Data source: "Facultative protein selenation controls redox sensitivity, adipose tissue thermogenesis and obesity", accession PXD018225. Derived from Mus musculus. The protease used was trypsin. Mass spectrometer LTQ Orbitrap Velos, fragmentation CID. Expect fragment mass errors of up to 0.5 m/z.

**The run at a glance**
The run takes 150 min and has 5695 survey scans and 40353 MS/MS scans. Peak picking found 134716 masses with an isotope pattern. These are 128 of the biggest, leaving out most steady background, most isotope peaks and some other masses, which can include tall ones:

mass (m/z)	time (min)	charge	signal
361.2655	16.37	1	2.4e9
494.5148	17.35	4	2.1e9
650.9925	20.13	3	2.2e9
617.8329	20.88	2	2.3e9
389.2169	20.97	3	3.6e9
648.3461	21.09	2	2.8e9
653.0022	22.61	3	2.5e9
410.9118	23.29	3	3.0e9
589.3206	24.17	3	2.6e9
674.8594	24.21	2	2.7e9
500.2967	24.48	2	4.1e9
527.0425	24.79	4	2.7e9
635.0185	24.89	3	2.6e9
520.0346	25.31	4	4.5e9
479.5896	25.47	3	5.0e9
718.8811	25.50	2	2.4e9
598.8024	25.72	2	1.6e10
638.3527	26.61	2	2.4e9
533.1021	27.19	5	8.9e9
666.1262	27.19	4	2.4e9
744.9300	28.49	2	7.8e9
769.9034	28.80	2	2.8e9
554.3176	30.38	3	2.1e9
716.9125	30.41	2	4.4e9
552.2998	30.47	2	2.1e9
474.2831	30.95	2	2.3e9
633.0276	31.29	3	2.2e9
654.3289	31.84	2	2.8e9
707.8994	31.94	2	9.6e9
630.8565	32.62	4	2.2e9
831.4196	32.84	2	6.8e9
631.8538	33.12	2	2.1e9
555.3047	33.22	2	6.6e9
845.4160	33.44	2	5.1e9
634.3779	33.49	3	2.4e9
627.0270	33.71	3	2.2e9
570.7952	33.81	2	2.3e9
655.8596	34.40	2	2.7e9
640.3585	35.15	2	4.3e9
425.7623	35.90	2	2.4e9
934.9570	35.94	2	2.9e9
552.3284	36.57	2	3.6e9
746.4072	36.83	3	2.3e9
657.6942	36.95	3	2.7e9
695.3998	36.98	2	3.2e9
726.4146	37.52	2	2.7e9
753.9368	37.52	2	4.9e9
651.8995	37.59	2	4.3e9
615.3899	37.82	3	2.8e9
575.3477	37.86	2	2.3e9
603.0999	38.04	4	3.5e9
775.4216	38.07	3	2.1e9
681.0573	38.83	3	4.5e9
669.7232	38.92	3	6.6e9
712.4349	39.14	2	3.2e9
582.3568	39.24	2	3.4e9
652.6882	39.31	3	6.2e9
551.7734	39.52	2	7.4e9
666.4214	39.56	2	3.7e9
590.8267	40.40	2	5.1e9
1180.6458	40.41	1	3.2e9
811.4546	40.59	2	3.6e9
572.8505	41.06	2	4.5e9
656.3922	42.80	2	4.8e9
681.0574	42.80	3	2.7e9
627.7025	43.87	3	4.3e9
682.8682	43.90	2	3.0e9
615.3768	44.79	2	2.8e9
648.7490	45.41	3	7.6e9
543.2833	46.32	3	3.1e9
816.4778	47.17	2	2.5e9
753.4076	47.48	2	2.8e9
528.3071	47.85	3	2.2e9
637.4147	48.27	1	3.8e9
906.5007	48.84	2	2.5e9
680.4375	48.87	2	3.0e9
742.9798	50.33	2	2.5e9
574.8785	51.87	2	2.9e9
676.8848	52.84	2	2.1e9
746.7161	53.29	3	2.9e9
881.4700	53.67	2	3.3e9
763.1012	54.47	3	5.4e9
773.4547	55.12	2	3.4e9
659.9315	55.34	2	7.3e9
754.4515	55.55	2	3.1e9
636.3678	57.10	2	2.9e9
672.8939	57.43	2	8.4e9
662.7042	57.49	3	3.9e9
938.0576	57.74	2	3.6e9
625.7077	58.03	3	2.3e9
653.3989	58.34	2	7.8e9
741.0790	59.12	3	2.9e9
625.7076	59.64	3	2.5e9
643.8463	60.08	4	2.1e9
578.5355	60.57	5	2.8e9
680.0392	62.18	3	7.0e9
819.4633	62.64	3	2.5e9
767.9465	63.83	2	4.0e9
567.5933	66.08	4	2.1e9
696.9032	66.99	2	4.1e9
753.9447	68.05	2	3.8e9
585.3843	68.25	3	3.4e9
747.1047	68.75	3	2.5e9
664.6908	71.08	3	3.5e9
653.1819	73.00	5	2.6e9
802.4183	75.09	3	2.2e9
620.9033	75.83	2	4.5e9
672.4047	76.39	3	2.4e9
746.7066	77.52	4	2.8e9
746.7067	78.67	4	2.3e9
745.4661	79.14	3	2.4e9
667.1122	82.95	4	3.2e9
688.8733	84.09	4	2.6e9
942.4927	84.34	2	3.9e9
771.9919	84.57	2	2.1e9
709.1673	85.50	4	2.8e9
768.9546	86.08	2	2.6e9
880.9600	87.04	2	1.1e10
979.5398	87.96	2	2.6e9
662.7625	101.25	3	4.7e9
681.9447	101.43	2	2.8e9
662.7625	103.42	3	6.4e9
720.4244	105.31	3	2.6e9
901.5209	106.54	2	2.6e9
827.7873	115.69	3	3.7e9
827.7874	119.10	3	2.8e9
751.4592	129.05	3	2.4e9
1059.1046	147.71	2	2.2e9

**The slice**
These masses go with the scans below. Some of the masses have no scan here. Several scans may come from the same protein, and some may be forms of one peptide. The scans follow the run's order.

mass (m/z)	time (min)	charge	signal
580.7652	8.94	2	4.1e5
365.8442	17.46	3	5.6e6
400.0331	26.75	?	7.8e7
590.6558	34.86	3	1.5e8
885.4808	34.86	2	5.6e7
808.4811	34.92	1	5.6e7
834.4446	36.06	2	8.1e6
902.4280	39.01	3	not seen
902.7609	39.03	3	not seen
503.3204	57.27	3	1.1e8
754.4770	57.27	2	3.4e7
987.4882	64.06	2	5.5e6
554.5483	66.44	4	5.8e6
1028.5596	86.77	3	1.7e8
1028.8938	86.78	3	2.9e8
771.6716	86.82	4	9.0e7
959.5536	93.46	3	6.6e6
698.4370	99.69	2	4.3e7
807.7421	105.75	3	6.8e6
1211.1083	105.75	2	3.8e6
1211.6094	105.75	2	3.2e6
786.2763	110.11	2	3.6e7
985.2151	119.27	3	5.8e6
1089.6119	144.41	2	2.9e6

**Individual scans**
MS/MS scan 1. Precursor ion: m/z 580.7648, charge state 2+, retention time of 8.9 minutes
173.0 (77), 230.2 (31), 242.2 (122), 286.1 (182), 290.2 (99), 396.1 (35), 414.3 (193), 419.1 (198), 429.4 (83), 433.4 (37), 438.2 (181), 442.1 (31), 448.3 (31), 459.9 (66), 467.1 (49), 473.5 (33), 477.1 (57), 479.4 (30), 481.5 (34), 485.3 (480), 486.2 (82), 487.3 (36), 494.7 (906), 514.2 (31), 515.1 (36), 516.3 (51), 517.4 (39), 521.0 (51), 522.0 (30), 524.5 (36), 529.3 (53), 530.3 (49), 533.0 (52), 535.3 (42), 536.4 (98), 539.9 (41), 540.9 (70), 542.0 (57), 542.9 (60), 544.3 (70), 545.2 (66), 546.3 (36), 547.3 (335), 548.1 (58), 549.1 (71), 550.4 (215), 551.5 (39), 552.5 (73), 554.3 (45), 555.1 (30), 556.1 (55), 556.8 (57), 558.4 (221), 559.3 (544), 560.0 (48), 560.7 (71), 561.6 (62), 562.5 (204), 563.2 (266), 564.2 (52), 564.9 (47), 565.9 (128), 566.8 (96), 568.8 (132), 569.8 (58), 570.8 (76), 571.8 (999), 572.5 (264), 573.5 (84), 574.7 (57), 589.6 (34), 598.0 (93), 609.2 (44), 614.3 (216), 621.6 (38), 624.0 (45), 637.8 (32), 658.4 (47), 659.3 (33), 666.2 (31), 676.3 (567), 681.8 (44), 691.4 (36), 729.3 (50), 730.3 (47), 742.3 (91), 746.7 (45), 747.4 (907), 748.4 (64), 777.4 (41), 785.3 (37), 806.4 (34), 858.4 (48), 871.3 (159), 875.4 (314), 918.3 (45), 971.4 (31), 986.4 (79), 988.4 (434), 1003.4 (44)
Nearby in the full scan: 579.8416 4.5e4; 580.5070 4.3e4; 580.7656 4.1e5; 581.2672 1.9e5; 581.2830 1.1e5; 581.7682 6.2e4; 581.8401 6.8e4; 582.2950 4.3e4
Interpretation: no peptide assigned

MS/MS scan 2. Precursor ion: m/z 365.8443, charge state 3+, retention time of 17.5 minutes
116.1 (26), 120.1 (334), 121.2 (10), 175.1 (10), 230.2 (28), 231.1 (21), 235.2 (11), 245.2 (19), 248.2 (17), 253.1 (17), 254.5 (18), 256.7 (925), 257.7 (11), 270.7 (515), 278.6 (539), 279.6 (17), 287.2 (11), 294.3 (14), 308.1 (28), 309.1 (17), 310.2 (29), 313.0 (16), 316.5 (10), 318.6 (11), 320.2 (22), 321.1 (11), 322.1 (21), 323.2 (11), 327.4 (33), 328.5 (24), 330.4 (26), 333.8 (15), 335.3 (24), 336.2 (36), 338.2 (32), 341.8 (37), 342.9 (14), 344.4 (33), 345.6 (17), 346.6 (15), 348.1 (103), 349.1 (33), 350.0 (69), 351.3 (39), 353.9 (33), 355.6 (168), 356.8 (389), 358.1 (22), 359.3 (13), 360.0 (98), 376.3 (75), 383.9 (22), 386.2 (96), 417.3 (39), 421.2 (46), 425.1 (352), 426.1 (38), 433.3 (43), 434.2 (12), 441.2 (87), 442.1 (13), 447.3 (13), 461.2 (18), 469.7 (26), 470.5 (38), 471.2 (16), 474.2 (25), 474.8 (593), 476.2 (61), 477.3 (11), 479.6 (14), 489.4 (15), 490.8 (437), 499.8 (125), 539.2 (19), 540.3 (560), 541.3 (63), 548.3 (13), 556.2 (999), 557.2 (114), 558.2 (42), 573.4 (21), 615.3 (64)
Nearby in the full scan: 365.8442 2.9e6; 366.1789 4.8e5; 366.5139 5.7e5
Interpretation: (tmt)-FYMGHDP 0.98
From: NADH dehydrogenase [ubiquinone] 1 alpha subcomplex subunit 6 (Ndufa6, Q9CQZ5)
Fragment matches: y1 116.1; imm(F) 120.1; y5++ 278.6; b4-H2O++ 355.6; y4 425.1; y4 13C 426.1; b6++ 490.8; b2 540.3; b2 13C 541.3; y5 556.2; y5 13C 557.2

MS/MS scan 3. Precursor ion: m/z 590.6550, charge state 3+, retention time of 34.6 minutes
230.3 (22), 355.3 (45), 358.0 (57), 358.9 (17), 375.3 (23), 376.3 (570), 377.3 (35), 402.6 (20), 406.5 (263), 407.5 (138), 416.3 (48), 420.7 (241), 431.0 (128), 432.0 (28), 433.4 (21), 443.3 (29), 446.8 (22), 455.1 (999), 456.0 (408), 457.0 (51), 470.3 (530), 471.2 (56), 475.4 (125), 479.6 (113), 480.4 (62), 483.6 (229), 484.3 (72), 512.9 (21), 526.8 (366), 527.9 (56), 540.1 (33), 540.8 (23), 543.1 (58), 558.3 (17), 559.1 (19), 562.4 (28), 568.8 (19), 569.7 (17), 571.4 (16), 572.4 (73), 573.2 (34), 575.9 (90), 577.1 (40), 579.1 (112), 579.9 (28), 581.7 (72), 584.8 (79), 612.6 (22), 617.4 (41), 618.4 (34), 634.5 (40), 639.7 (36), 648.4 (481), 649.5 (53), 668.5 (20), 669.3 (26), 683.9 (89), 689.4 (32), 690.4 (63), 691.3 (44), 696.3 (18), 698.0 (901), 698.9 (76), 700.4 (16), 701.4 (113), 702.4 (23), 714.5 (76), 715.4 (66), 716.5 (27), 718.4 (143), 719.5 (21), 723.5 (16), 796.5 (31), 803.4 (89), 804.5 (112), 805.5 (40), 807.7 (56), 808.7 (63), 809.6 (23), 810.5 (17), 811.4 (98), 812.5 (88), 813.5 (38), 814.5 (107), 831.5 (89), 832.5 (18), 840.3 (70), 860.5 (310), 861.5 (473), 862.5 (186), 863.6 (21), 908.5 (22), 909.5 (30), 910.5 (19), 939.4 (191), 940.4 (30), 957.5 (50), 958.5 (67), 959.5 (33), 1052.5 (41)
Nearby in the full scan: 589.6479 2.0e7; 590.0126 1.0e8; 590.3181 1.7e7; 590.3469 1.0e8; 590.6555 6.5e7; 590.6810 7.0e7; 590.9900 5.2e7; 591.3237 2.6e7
Interpretation: (tmt)-HC(nem)NMVLENVK(tmt) 0.99
From: Small nuclear ribonucleoprotein Sm D2 (Snrpd2, P62317)
Fragment matches: y1 376.3; y1 13C 377.3; y5++ 416.3; b4++ 420.7; b5++ 470.3; y2 475.4; b6++ 526.8; b8++ 648.4; b9++ 698.0; y4-NH3 701.4; y4 718.4; y4 13C 719.5; y5-NH3 814.5; y5 831.5; y5 13C 832.5; b4 840.3; b5 939.4; b5 13C 940.4; b6 1052.5

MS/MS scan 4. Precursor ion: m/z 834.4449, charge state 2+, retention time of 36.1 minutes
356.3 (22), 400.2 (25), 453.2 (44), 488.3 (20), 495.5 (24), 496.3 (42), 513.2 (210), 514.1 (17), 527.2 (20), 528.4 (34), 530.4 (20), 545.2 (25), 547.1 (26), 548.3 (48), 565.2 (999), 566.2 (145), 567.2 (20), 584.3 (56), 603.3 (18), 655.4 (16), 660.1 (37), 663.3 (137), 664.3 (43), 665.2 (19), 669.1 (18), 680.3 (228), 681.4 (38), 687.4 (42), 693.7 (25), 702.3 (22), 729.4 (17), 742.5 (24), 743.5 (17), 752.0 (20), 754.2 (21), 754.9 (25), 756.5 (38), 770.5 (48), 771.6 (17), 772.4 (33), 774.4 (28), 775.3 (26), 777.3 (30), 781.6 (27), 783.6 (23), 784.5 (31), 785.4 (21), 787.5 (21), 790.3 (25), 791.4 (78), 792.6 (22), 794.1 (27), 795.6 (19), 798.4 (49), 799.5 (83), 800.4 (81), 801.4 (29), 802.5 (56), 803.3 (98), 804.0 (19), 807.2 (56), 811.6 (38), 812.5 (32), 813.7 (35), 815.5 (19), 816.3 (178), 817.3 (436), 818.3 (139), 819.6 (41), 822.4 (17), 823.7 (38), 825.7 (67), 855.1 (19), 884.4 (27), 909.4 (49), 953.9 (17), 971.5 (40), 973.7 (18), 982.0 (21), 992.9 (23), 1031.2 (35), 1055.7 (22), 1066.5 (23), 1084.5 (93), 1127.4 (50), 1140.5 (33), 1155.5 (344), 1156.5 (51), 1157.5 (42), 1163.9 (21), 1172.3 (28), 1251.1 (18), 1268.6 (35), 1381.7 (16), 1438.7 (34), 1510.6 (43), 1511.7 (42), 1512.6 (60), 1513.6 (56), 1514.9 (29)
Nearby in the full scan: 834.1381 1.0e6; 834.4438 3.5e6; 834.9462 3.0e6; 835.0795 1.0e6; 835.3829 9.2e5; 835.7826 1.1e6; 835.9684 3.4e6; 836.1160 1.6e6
Interpretation: (tmt)-GLQC(nem)QSLAPPSGR 0.99
From: Putative ribosome-binding factor A, mitochondrial (Rbfa, Q6P3B9)
Fragment matches: b2 400.2; y5-NH3 496.3; y5 513.2; y5 13C 514.1; b3 528.4; y6 584.3; y7-NH3 680.3; y7-NH3 13C 681.4; b4 756.5; y8 784.5; b5 884.4; b6 971.5; b7-H2O 1066.5; b7 1084.5; y10 1140.5; b8 1155.5; b8 13C 1156.5; y11 1268.6

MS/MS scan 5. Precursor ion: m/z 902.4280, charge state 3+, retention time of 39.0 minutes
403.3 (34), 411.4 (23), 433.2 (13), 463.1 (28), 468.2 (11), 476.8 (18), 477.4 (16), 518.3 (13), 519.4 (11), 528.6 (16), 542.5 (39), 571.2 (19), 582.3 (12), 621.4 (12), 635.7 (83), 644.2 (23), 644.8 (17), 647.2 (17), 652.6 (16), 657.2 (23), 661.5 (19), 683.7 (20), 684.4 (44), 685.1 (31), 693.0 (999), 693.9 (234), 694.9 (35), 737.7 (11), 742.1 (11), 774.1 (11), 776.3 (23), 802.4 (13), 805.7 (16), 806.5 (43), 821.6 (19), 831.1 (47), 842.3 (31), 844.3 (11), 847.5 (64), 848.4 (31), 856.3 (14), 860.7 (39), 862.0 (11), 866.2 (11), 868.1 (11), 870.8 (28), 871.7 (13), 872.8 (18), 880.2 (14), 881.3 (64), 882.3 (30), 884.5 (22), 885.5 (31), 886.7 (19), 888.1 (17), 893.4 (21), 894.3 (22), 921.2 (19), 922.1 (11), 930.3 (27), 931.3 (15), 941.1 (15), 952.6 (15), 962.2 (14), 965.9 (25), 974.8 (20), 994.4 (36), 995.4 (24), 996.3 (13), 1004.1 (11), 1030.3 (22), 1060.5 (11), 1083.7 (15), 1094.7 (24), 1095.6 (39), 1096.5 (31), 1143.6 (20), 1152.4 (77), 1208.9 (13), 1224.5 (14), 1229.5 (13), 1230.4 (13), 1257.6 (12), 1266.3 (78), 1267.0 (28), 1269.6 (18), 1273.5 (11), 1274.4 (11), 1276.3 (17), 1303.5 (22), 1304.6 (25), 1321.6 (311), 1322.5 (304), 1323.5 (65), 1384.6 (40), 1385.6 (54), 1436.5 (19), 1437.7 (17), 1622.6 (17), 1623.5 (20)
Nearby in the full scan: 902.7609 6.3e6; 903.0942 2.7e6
Interpretation: (tmt)-RHLANMMGEDPETFAEEDIDR 0.99
From: Small ribosomal subunit protein uS9m (Mrps9, Q9D7N3)
Fragment matches: y3 403.3; b5++ 411.4; b7++ 542.5; b9++ 635.7; b10++ 693.0; y6 776.3; y8 994.4; y8 13C 995.4; b16++ 1030.3; b17++ 1094.7; y9 1095.6; y9 13C 1096.5; b20++ 1266.3; y11-NH3 1304.6; y11 1321.6; y11 13C 1322.5; b10 1384.6

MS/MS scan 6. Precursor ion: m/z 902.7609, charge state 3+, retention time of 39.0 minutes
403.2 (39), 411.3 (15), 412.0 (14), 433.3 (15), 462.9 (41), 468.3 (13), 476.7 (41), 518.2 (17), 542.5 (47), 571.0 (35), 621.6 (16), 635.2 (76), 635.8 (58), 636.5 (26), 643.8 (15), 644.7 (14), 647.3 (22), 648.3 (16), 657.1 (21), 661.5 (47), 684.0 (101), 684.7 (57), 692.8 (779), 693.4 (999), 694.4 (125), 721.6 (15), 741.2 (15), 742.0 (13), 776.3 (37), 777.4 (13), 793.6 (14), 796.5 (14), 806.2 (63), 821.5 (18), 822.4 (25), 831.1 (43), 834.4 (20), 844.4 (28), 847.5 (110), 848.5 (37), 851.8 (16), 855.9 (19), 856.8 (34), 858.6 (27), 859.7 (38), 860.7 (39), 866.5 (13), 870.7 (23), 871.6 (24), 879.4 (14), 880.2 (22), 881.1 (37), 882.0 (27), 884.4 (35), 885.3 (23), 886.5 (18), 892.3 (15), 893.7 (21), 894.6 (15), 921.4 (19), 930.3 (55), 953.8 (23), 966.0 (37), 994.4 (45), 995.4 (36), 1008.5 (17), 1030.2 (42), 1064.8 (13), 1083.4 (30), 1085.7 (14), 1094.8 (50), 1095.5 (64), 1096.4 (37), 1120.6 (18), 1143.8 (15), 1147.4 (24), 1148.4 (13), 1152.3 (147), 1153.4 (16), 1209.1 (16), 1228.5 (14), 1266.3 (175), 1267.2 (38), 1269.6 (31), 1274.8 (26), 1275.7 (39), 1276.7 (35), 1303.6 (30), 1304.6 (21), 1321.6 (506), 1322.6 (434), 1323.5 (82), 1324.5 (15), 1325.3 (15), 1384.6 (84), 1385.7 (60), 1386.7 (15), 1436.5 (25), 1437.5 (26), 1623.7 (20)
Interpretation: (tmt)-RHLANMMGEDPETFAEEDIDR isolated at M+1 0.98
From: Small ribosomal subunit protein uS9m (Mrps9, Q9D7N3)
Fragment matches: y3 403.2; b6++ 476.7; b3 636.5; y5 647.3; y11++ 661.5; b10-H2O++ 684.0; b10++ 692.8; y6 776.3; y6 13C 777.4; y7 or b13-H2O++ 847.5; y8 994.4; y8 13C 995.4; y9 1095.5; y9 13C 1096.4; b18++ 1152.3; b20++ 1266.3; b9 1269.6; y11 1321.6; y11 13C 1322.6; b10 1384.6; b10 13C 1385.7

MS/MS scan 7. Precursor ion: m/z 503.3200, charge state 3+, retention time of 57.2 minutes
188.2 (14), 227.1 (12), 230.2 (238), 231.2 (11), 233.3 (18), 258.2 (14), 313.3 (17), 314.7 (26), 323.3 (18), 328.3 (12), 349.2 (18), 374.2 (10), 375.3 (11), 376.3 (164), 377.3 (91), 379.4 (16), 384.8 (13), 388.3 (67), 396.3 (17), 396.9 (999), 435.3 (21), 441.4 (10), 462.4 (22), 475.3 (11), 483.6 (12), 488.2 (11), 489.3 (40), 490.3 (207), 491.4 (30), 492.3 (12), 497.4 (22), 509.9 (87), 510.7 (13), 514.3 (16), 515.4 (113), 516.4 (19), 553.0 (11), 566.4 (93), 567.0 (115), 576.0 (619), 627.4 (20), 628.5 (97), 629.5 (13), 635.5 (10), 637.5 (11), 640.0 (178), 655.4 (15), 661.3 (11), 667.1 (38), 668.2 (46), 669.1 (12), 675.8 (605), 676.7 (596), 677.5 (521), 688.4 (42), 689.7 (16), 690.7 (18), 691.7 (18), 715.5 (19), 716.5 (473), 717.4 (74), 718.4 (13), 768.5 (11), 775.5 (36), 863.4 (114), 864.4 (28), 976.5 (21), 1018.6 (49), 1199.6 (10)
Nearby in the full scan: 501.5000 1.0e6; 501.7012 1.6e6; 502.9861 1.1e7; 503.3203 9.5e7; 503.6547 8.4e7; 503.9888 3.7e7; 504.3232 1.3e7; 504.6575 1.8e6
Interpretation: (tmt)-FIPEFIRK(tmt) 0.99
From: Dolichol-phosphate mannosyltransferase subunit 1 (Dpm1, O70152)
Fragment matches: y1 376.3; y4++ 396.9; a2 462.4; b2 490.3; b2 13C 491.4; prec-H2O+++ 497.4; y6++ 509.9; y2-NH3 515.4; y2-NH3 13C 516.4; y7++ 566.4; b7++ 567.0; y3-H2O 627.4; y3-NH3 628.5; y3-NH3 13C 629.5; b4 716.5; b4 13C 717.4; y4-NH3 775.5; b5 863.4; b5 13C 864.4; b6 976.5; y6 1018.6

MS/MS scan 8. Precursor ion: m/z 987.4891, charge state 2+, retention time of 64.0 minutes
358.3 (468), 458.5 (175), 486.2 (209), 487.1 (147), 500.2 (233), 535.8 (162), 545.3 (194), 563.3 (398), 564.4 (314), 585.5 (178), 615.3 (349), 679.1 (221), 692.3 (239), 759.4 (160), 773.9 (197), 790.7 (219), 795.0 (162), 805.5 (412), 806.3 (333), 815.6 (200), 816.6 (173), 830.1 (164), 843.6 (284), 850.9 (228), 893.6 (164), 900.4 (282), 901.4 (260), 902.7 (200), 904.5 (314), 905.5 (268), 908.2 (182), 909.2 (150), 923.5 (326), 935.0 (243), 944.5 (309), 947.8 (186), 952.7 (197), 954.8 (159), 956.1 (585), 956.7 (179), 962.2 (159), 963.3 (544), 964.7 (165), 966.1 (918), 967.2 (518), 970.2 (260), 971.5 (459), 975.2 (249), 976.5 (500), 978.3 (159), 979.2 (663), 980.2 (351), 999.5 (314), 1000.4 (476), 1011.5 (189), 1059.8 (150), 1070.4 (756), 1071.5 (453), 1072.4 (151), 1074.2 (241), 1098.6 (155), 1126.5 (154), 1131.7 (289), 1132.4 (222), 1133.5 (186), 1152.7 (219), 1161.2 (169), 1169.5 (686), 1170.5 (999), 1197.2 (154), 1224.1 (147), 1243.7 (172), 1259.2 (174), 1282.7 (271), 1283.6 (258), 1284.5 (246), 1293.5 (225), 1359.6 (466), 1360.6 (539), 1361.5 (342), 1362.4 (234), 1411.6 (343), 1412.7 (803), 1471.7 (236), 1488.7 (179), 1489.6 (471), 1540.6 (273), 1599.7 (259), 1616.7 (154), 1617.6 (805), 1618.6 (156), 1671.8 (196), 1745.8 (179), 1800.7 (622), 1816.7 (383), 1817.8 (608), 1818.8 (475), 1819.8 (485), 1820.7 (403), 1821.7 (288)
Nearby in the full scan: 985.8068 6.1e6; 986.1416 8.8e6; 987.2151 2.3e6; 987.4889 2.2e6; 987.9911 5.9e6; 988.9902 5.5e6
Interpretation: (tmt)-QQEC(nem)GVAVLEQMER 0.99
From: Evolutionarily conserved signaling intermediate in Toll pathway, mitochondrial (Ecsit, Q9QZH6)
Fragment matches: b1 358.3; a2 458.5; b2 486.2; y4-H2O 545.3; y4 563.3; b3 615.3; y5 692.3; y6 805.5; b4 843.6; b5 900.4; y7 904.5; a6 971.5; prec-H2O++ 978.3; b6 999.5; b7 1070.4; b7 13C 1071.5; y10 1131.7; b8-NH3 1152.7; b8 1169.5; b9 1282.7; b9 13C 1283.6; y11 1359.6; b10 1411.6; y12-NH3 1471.7; y12 1488.7; y13-NH3 1599.7; y13 1616.7

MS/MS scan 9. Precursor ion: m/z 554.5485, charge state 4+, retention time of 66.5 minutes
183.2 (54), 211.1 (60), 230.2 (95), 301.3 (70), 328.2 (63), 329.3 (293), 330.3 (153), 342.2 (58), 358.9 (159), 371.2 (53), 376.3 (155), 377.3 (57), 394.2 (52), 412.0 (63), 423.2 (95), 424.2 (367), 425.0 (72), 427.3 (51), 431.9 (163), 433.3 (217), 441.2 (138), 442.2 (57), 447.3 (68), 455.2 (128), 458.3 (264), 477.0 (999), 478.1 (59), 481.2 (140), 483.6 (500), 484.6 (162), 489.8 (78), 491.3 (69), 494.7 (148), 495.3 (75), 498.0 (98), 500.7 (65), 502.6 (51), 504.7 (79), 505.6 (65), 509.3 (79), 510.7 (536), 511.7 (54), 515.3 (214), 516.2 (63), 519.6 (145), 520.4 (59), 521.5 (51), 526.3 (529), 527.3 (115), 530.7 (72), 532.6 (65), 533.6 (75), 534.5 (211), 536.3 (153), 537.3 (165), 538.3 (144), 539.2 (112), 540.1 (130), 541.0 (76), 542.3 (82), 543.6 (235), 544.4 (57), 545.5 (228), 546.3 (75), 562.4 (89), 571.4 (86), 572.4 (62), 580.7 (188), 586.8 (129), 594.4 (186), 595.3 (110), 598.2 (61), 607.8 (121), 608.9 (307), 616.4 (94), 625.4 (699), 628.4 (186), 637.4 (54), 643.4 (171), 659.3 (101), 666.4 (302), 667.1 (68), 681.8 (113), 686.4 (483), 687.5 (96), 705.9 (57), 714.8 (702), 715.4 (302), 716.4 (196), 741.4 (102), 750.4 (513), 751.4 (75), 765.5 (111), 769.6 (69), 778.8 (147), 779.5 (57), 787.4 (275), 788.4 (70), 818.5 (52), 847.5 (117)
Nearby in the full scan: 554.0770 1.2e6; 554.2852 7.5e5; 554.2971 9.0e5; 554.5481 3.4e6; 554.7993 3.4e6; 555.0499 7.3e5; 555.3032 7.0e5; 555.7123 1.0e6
Interpretation: (tmt)-LDSSVGTPGQASVAGGSRSPR 0.99
From: Rho GTPase-activating protein SYDE1 (Syde1, Q9DBZ9)
Fragment matches: y3-NH3 342.2; y7++ 358.9; b2 458.3; y4 515.3; y4 13C 516.2; y20+++ 625.4; y6 659.3; b13++ or y15++ 714.8; y7 716.4; b14++ 750.4; y8 787.4

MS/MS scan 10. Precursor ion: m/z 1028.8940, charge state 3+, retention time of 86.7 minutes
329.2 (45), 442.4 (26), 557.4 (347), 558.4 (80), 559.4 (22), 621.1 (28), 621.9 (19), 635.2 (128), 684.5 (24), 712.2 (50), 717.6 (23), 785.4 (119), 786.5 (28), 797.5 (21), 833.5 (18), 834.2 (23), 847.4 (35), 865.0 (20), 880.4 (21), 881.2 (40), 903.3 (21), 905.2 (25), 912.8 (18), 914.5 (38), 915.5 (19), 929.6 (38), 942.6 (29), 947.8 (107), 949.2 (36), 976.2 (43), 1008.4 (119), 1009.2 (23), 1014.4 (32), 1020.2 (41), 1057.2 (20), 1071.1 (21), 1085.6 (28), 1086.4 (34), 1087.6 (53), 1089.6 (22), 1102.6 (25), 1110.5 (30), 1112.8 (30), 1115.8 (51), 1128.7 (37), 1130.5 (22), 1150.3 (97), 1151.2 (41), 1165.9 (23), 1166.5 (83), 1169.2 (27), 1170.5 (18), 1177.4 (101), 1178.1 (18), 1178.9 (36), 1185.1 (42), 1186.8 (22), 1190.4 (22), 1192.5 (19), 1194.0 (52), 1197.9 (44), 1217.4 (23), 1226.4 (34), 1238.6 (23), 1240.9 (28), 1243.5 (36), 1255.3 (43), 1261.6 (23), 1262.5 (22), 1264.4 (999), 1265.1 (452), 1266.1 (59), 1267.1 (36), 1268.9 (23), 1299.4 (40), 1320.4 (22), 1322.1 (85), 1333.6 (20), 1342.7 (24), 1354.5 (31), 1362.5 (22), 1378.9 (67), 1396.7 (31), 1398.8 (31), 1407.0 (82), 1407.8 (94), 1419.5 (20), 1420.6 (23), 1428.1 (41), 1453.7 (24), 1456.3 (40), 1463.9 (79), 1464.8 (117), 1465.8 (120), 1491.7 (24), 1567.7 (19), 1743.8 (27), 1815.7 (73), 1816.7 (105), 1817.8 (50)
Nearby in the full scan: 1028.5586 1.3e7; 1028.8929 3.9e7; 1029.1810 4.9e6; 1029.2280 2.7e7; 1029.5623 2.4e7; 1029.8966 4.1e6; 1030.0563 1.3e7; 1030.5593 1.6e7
Interpretation: (tmt)-VIDPVTGK(tmt)PC(nem)AGTAYLESPLSEPR isolated at M+1 0.99
From: Small ribosomal subunit protein uS17m (Mrps17, Q9CQE3)
Fragment matches: b1 329.2; b2 442.4; b3 557.4; b3 13C 558.4; b8++ 635.2; y7 785.4; y7 13C 786.5; y8 914.5; y8 13C 915.5; b14++ 947.8; b16++ 1085.6; y18++ 1115.8; b17++ 1150.3; y19++ 1166.5; y10 1190.4; y11 1261.6; y11 13C 1262.5; y21++ 1264.4; b8 1268.9; y22++ 1322.1; b22++ 1407.0; y16 1815.7

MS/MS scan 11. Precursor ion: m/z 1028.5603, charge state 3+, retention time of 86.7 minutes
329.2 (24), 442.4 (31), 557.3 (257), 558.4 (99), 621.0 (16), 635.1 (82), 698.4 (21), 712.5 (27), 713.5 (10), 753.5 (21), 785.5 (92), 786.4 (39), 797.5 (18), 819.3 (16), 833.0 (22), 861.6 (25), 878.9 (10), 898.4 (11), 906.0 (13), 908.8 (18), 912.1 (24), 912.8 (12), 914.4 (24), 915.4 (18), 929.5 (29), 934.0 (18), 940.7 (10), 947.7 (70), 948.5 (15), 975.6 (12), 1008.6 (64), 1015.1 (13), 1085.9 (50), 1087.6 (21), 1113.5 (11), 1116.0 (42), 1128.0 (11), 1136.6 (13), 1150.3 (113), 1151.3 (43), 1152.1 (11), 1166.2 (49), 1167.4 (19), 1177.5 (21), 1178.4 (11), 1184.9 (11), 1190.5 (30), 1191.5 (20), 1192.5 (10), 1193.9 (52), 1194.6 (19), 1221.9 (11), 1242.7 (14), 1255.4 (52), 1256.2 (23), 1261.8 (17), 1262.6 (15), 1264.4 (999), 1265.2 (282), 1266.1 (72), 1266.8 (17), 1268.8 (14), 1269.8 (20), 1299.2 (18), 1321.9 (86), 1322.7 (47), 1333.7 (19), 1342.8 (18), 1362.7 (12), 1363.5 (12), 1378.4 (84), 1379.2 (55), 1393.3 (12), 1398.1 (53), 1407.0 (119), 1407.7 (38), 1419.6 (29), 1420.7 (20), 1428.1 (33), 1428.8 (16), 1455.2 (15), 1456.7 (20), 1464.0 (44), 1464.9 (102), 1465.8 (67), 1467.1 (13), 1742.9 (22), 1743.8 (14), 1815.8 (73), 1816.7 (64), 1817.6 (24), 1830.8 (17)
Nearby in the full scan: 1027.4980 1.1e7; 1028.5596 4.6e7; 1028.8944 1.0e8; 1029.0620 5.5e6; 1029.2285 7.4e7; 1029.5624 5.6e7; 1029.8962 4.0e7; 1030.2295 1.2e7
Interpretation: (tmt)-VIDPVTGK(tmt)PC(nem)AGTAYLESPLSEPR 0.99
From: Small ribosomal subunit protein uS17m (Mrps17, Q9CQE3)
Fragment matches: b1 329.2; b2 442.4; b3 557.3; b3 13C 558.4; b8++ 635.1; y6 698.4; b5 753.5; y7 785.5; y7 13C 786.4; b11++ 833.0; b12++ 861.6; b13++ 912.1; y8 914.4; y8 13C 915.4; b14++ 947.7; b16++ 1085.9; b17++ 1150.3; y19++ 1166.2; y10 1190.5; y10 13C 1191.5; b18++ 1193.9; y21++ 1264.4; y22++ 1321.9; y23++ 1378.4; b22++ 1407.0; y13 1419.6; y13 13C 1420.7; y16 1815.8; y16 13C 1816.7

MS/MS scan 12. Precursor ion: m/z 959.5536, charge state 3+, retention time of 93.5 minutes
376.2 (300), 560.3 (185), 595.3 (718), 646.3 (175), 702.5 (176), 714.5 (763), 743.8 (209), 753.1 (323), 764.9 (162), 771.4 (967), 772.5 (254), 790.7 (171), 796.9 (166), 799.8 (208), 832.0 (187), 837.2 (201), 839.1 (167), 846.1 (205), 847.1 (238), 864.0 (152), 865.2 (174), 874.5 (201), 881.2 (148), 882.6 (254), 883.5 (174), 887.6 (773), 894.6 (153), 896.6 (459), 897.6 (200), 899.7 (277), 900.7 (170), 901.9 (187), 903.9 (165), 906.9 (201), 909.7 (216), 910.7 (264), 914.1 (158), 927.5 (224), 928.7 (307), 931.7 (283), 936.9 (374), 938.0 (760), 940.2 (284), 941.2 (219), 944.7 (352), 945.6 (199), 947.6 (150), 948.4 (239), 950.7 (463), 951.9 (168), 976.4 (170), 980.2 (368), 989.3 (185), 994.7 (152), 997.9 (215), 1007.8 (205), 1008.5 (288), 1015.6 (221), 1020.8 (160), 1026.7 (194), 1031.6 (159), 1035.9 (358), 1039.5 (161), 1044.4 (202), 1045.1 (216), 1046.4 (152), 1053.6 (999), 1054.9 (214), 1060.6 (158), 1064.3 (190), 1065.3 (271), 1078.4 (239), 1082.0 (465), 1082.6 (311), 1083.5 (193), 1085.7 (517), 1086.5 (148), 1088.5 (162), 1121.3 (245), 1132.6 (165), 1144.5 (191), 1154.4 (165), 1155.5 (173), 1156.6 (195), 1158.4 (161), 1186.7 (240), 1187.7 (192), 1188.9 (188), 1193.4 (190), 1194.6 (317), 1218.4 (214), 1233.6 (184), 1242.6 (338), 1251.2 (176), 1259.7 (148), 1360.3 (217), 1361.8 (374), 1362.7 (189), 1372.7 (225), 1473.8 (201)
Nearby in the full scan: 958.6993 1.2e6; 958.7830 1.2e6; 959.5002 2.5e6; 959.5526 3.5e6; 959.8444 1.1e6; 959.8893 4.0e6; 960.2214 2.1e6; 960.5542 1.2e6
Interpretation: (tmt)-YPNK(tmt)LDTITWTWQGPGALK(tmt) 0.99
From: Lysophosphatidylcholine acyltransferase 1 (Lpcat1, Q3TFD2)
Fragment matches: y1 376.2; y3 560.3; b6++ 595.3; b8++ 702.5; y5 714.5; b9++ 753.1; y6 771.4; y6 13C 772.5; b10++ 846.1; b11-H2O++ 887.6; b11++ 896.6; y7 899.7; y7 13C 900.7; b13++ 1053.6; b14++ 1082.0; y8 1085.7; y8 13C 1086.5; y9 1186.7; y9 13C 1187.7; b17++ or y17++ 1194.6; y18++ 1242.6; b18++ 1251.2; y10 1372.7; y11 1473.8

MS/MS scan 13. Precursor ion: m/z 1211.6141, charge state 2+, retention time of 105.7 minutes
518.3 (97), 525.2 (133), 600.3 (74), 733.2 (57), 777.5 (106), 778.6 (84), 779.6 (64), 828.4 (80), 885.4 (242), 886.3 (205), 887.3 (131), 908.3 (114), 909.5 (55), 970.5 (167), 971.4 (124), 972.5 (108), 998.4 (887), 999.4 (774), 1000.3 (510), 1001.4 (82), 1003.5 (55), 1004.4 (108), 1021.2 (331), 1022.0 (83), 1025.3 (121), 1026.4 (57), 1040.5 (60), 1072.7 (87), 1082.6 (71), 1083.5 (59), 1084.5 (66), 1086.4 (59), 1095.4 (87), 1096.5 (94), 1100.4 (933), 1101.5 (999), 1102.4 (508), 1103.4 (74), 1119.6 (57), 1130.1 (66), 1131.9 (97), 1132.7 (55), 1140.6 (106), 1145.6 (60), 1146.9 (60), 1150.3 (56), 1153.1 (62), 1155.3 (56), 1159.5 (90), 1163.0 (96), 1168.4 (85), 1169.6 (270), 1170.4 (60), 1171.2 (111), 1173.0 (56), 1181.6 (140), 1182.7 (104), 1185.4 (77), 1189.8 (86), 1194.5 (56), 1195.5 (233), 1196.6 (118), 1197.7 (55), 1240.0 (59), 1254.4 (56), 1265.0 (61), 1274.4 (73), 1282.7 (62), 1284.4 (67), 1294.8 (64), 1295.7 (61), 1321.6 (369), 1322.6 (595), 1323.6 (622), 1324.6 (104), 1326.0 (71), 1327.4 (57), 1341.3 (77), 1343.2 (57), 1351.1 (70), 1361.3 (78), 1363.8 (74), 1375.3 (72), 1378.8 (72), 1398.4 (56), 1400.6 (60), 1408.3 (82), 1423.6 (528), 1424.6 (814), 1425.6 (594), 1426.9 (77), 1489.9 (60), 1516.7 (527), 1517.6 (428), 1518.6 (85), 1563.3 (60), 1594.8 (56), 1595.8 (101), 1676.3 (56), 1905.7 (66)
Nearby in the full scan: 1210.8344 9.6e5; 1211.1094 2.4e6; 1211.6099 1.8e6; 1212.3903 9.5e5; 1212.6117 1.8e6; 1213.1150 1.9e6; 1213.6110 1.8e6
Interpretation: (tmt)-C(nem)AAC(nem)GLPILPPEGSDETIR isolated at M+1 0.99
From: LIM domain-containing protein 1 (Limd1, Q9QXD8)
Fragment matches: y4 518.3; b3 600.3; y7 777.5; b4 828.4; b5 885.4; b6 998.4; y9 1003.5; b7 1095.4; y10 1100.4; y11-H2O 1195.5; y11-H2O 13C 1196.6; b9 1321.6; b10-H2O 1400.6; y13 1423.6

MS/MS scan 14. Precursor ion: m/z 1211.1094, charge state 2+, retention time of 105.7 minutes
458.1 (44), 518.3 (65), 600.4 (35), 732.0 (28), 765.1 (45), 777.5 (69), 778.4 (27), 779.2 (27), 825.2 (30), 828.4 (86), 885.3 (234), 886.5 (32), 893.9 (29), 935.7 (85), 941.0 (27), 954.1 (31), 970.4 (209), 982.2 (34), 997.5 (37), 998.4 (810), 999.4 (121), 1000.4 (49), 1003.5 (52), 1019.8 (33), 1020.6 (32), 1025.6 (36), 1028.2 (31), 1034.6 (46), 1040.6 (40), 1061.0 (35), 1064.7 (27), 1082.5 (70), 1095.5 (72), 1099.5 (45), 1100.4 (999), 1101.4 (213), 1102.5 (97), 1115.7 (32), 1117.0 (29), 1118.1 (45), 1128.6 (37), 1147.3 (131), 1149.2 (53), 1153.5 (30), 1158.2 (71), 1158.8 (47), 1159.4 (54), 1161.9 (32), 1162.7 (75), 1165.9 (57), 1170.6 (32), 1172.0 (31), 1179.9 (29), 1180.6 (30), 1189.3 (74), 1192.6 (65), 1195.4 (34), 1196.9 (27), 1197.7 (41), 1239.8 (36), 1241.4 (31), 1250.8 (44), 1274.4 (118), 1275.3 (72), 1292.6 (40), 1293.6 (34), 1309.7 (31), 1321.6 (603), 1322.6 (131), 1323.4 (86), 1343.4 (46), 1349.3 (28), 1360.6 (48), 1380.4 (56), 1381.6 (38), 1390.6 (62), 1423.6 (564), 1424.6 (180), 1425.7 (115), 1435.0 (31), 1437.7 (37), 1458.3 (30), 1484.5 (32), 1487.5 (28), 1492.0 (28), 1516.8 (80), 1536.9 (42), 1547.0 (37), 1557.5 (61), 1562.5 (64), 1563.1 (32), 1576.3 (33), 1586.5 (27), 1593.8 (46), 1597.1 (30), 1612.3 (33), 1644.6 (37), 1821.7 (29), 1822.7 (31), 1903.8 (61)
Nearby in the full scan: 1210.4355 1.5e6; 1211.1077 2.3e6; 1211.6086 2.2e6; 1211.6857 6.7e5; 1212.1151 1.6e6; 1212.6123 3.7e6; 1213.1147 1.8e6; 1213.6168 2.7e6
Interpretation: (tmt)-C(nem)AAC(nem)GLPILPPEGSDETIR 0.99
From: LIM domain-containing protein 1 (Limd1, Q9QXD8)
Fragment matches: b1 458.1; y4 518.3; y7 777.5; y7 13C 778.4; b4 828.4; b5 885.3; b5 13C 886.5; a6 970.4; b6 998.4; b6 13C 999.4; y9 1003.5; y10-H2O 1082.5; b7 1095.5; y10 1100.4; y10 13C 1101.4; a8 1180.6; y11-H2O 1195.4; b9 1321.6; b9 13C 1322.6; y13 1423.6; y13 13C 1424.6; y15 1593.8; b15 1903.8

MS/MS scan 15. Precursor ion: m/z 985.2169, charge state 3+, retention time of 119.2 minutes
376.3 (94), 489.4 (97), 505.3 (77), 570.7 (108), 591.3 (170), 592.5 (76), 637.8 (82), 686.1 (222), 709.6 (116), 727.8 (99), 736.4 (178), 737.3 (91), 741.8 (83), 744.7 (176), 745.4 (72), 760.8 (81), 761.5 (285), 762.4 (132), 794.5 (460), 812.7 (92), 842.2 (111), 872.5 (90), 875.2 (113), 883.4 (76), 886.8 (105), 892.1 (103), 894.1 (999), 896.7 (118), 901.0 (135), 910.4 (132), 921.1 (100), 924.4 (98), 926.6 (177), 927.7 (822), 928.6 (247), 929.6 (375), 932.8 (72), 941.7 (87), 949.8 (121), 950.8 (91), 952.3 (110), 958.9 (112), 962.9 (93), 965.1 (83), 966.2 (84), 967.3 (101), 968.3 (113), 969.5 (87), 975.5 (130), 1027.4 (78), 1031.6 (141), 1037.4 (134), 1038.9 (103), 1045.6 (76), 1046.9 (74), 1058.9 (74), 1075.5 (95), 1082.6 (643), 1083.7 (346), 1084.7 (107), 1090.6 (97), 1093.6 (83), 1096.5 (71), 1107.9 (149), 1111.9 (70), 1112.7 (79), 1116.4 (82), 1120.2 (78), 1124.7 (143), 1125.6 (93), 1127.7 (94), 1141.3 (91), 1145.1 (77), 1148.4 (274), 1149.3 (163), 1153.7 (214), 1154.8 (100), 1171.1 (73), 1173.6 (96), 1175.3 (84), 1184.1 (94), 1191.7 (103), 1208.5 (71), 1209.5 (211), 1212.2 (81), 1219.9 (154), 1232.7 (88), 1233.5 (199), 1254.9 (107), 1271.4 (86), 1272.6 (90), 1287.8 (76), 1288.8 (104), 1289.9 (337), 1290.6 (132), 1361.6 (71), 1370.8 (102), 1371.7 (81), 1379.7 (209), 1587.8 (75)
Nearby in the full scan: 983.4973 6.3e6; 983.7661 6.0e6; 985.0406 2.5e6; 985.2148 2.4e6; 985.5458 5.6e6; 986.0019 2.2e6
Interpretation: (ac)-ASEK(tmt)PQDLMVTC(nem)TAPVNIAVIK(tmt) 0.99
From: Diphosphomevalonate decarboxylase (Mvd, Q99JF5)
Fragment matches: y1 376.3; y2 489.4; b10++ 686.1; b11++ 736.4; y13++ 842.2; y6 886.8; b13-H2O++ 892.1; b13++ 901.0; b14-H2O++ 927.7; b7 1027.4; y8 1082.6; y8 13C 1083.7; a8 1112.7; b18++ 1148.4; y9 1153.7; y9 13C 1154.8; b20++ 1233.5; y10 1254.9; b21++ 1289.9; b10 1370.8; b10 13C 1371.7

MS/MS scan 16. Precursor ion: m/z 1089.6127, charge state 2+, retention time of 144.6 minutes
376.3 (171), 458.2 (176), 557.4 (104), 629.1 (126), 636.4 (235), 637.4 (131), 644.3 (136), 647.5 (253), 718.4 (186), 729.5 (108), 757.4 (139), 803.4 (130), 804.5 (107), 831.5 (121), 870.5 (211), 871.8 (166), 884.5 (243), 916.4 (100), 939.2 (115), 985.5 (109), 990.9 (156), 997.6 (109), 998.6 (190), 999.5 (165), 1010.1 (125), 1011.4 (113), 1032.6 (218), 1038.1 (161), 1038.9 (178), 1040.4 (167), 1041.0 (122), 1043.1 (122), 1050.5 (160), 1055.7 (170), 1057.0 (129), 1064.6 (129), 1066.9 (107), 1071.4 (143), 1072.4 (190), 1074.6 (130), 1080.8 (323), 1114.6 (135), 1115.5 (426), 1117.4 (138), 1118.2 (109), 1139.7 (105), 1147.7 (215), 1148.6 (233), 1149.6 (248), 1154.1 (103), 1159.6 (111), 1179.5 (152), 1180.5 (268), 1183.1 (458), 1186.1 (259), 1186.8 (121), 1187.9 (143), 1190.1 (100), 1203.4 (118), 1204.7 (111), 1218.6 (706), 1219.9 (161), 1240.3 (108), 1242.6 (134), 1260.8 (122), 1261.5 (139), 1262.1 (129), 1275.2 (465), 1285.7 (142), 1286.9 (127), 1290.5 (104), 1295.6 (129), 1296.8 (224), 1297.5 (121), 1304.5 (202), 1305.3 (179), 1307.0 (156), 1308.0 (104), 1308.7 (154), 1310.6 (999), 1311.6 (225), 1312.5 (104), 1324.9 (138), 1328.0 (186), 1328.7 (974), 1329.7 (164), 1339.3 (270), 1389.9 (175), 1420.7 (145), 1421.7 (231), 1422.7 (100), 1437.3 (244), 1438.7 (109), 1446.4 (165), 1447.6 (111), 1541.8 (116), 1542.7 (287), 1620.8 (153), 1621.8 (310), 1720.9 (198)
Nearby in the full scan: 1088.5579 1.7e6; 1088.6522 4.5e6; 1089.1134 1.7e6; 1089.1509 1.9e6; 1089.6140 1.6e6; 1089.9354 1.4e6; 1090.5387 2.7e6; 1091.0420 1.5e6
Interpretation: (tmt)-NNVSLLQSC(nem)IDLFK(tmt) isolated at M+1 0.85
From: Sorting nexin-5 (Snx5, Q9D8U8)
Fragment matches: y1 376.3; b2 458.2; b3 557.4; y3 636.4; b4 644.3; a5 729.5; b5 757.4; b6 870.5; b7 998.6; y6-H2O 1074.6; y7 1179.5; b9-H2O 1295.6; y9 1420.7; b11 1541.8; y11 1620.8

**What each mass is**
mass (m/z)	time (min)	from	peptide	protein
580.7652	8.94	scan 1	unknown	-
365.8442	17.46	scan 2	(tmt)-FYMGHDP	Ndufa6
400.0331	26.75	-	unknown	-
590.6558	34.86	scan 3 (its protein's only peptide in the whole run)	(tmt)-HC(nem)NMVLENVK(tmt)	Snrpd2 (rests on one peptide)
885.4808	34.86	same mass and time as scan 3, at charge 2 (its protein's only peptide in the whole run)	(tmt)-HC(nem)NMVLENVK(tmt)	Snrpd2 (rests on one peptide)
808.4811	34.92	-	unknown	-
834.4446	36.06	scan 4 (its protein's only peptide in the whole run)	(tmt)-GLQC(nem)QSLAPPSGR	Rbfa (rests on one peptide)
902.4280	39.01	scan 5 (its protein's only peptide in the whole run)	(tmt)-RHLANMMGEDPETFAEEDIDR	Mrps9 (rests on one peptide)
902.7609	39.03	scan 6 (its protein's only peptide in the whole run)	(tmt)-RHLANMMGEDPETFAEEDIDR isolated at M+1	Mrps9 (rests on one peptide)
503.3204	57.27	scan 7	(tmt)-FIPEFIRK(tmt)	Dpm1
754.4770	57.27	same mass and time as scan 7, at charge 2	(tmt)-FIPEFIRK(tmt)	Dpm1
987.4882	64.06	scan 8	(tmt)-QQEC(nem)GVAVLEQMER	Ecsit
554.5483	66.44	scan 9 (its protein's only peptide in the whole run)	(tmt)-LDSSVGTPGQASVAGGSRSPR	Syde1 (rests on one peptide)
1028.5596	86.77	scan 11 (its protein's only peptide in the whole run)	(tmt)-VIDPVTGK(tmt)PC(nem)AGTAYLESPLSEPR	Mrps17 (rests on one peptide)
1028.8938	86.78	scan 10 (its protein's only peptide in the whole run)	(tmt)-VIDPVTGK(tmt)PC(nem)AGTAYLESPLSEPR isolated at M+1	Mrps17 (rests on one peptide)
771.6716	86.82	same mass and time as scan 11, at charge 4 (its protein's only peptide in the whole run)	(tmt)-VIDPVTGK(tmt)PC(nem)AGTAYLESPLSEPR	Mrps17 (rests on one peptide)
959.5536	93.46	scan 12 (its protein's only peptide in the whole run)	(tmt)-YPNK(tmt)LDTITWTWQGPGALK(tmt)	Lpcat1 (rests on one peptide)
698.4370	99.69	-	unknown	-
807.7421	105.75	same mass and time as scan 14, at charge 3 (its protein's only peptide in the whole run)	(tmt)-C(nem)AAC(nem)GLPILPPEGSDETIR	Limd1 (rests on one peptide)
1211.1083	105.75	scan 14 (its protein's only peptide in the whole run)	(tmt)-C(nem)AAC(nem)GLPILPPEGSDETIR	Limd1 (rests on one peptide)
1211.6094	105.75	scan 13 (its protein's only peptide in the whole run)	(tmt)-C(nem)AAC(nem)GLPILPPEGSDETIR isolated at M+1	Limd1 (rests on one peptide)
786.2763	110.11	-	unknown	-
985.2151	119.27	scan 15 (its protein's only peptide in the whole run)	(ac)-ASEK(tmt)PQDLMVTC(nem)TAPVNIAVIK(tmt)	Mvd (rests on one peptide)
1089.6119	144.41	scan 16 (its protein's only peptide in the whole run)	(tmt)-NNVSLLQSC(nem)IDLFK(tmt) isolated at M+1	Snx5 (rests on one peptide)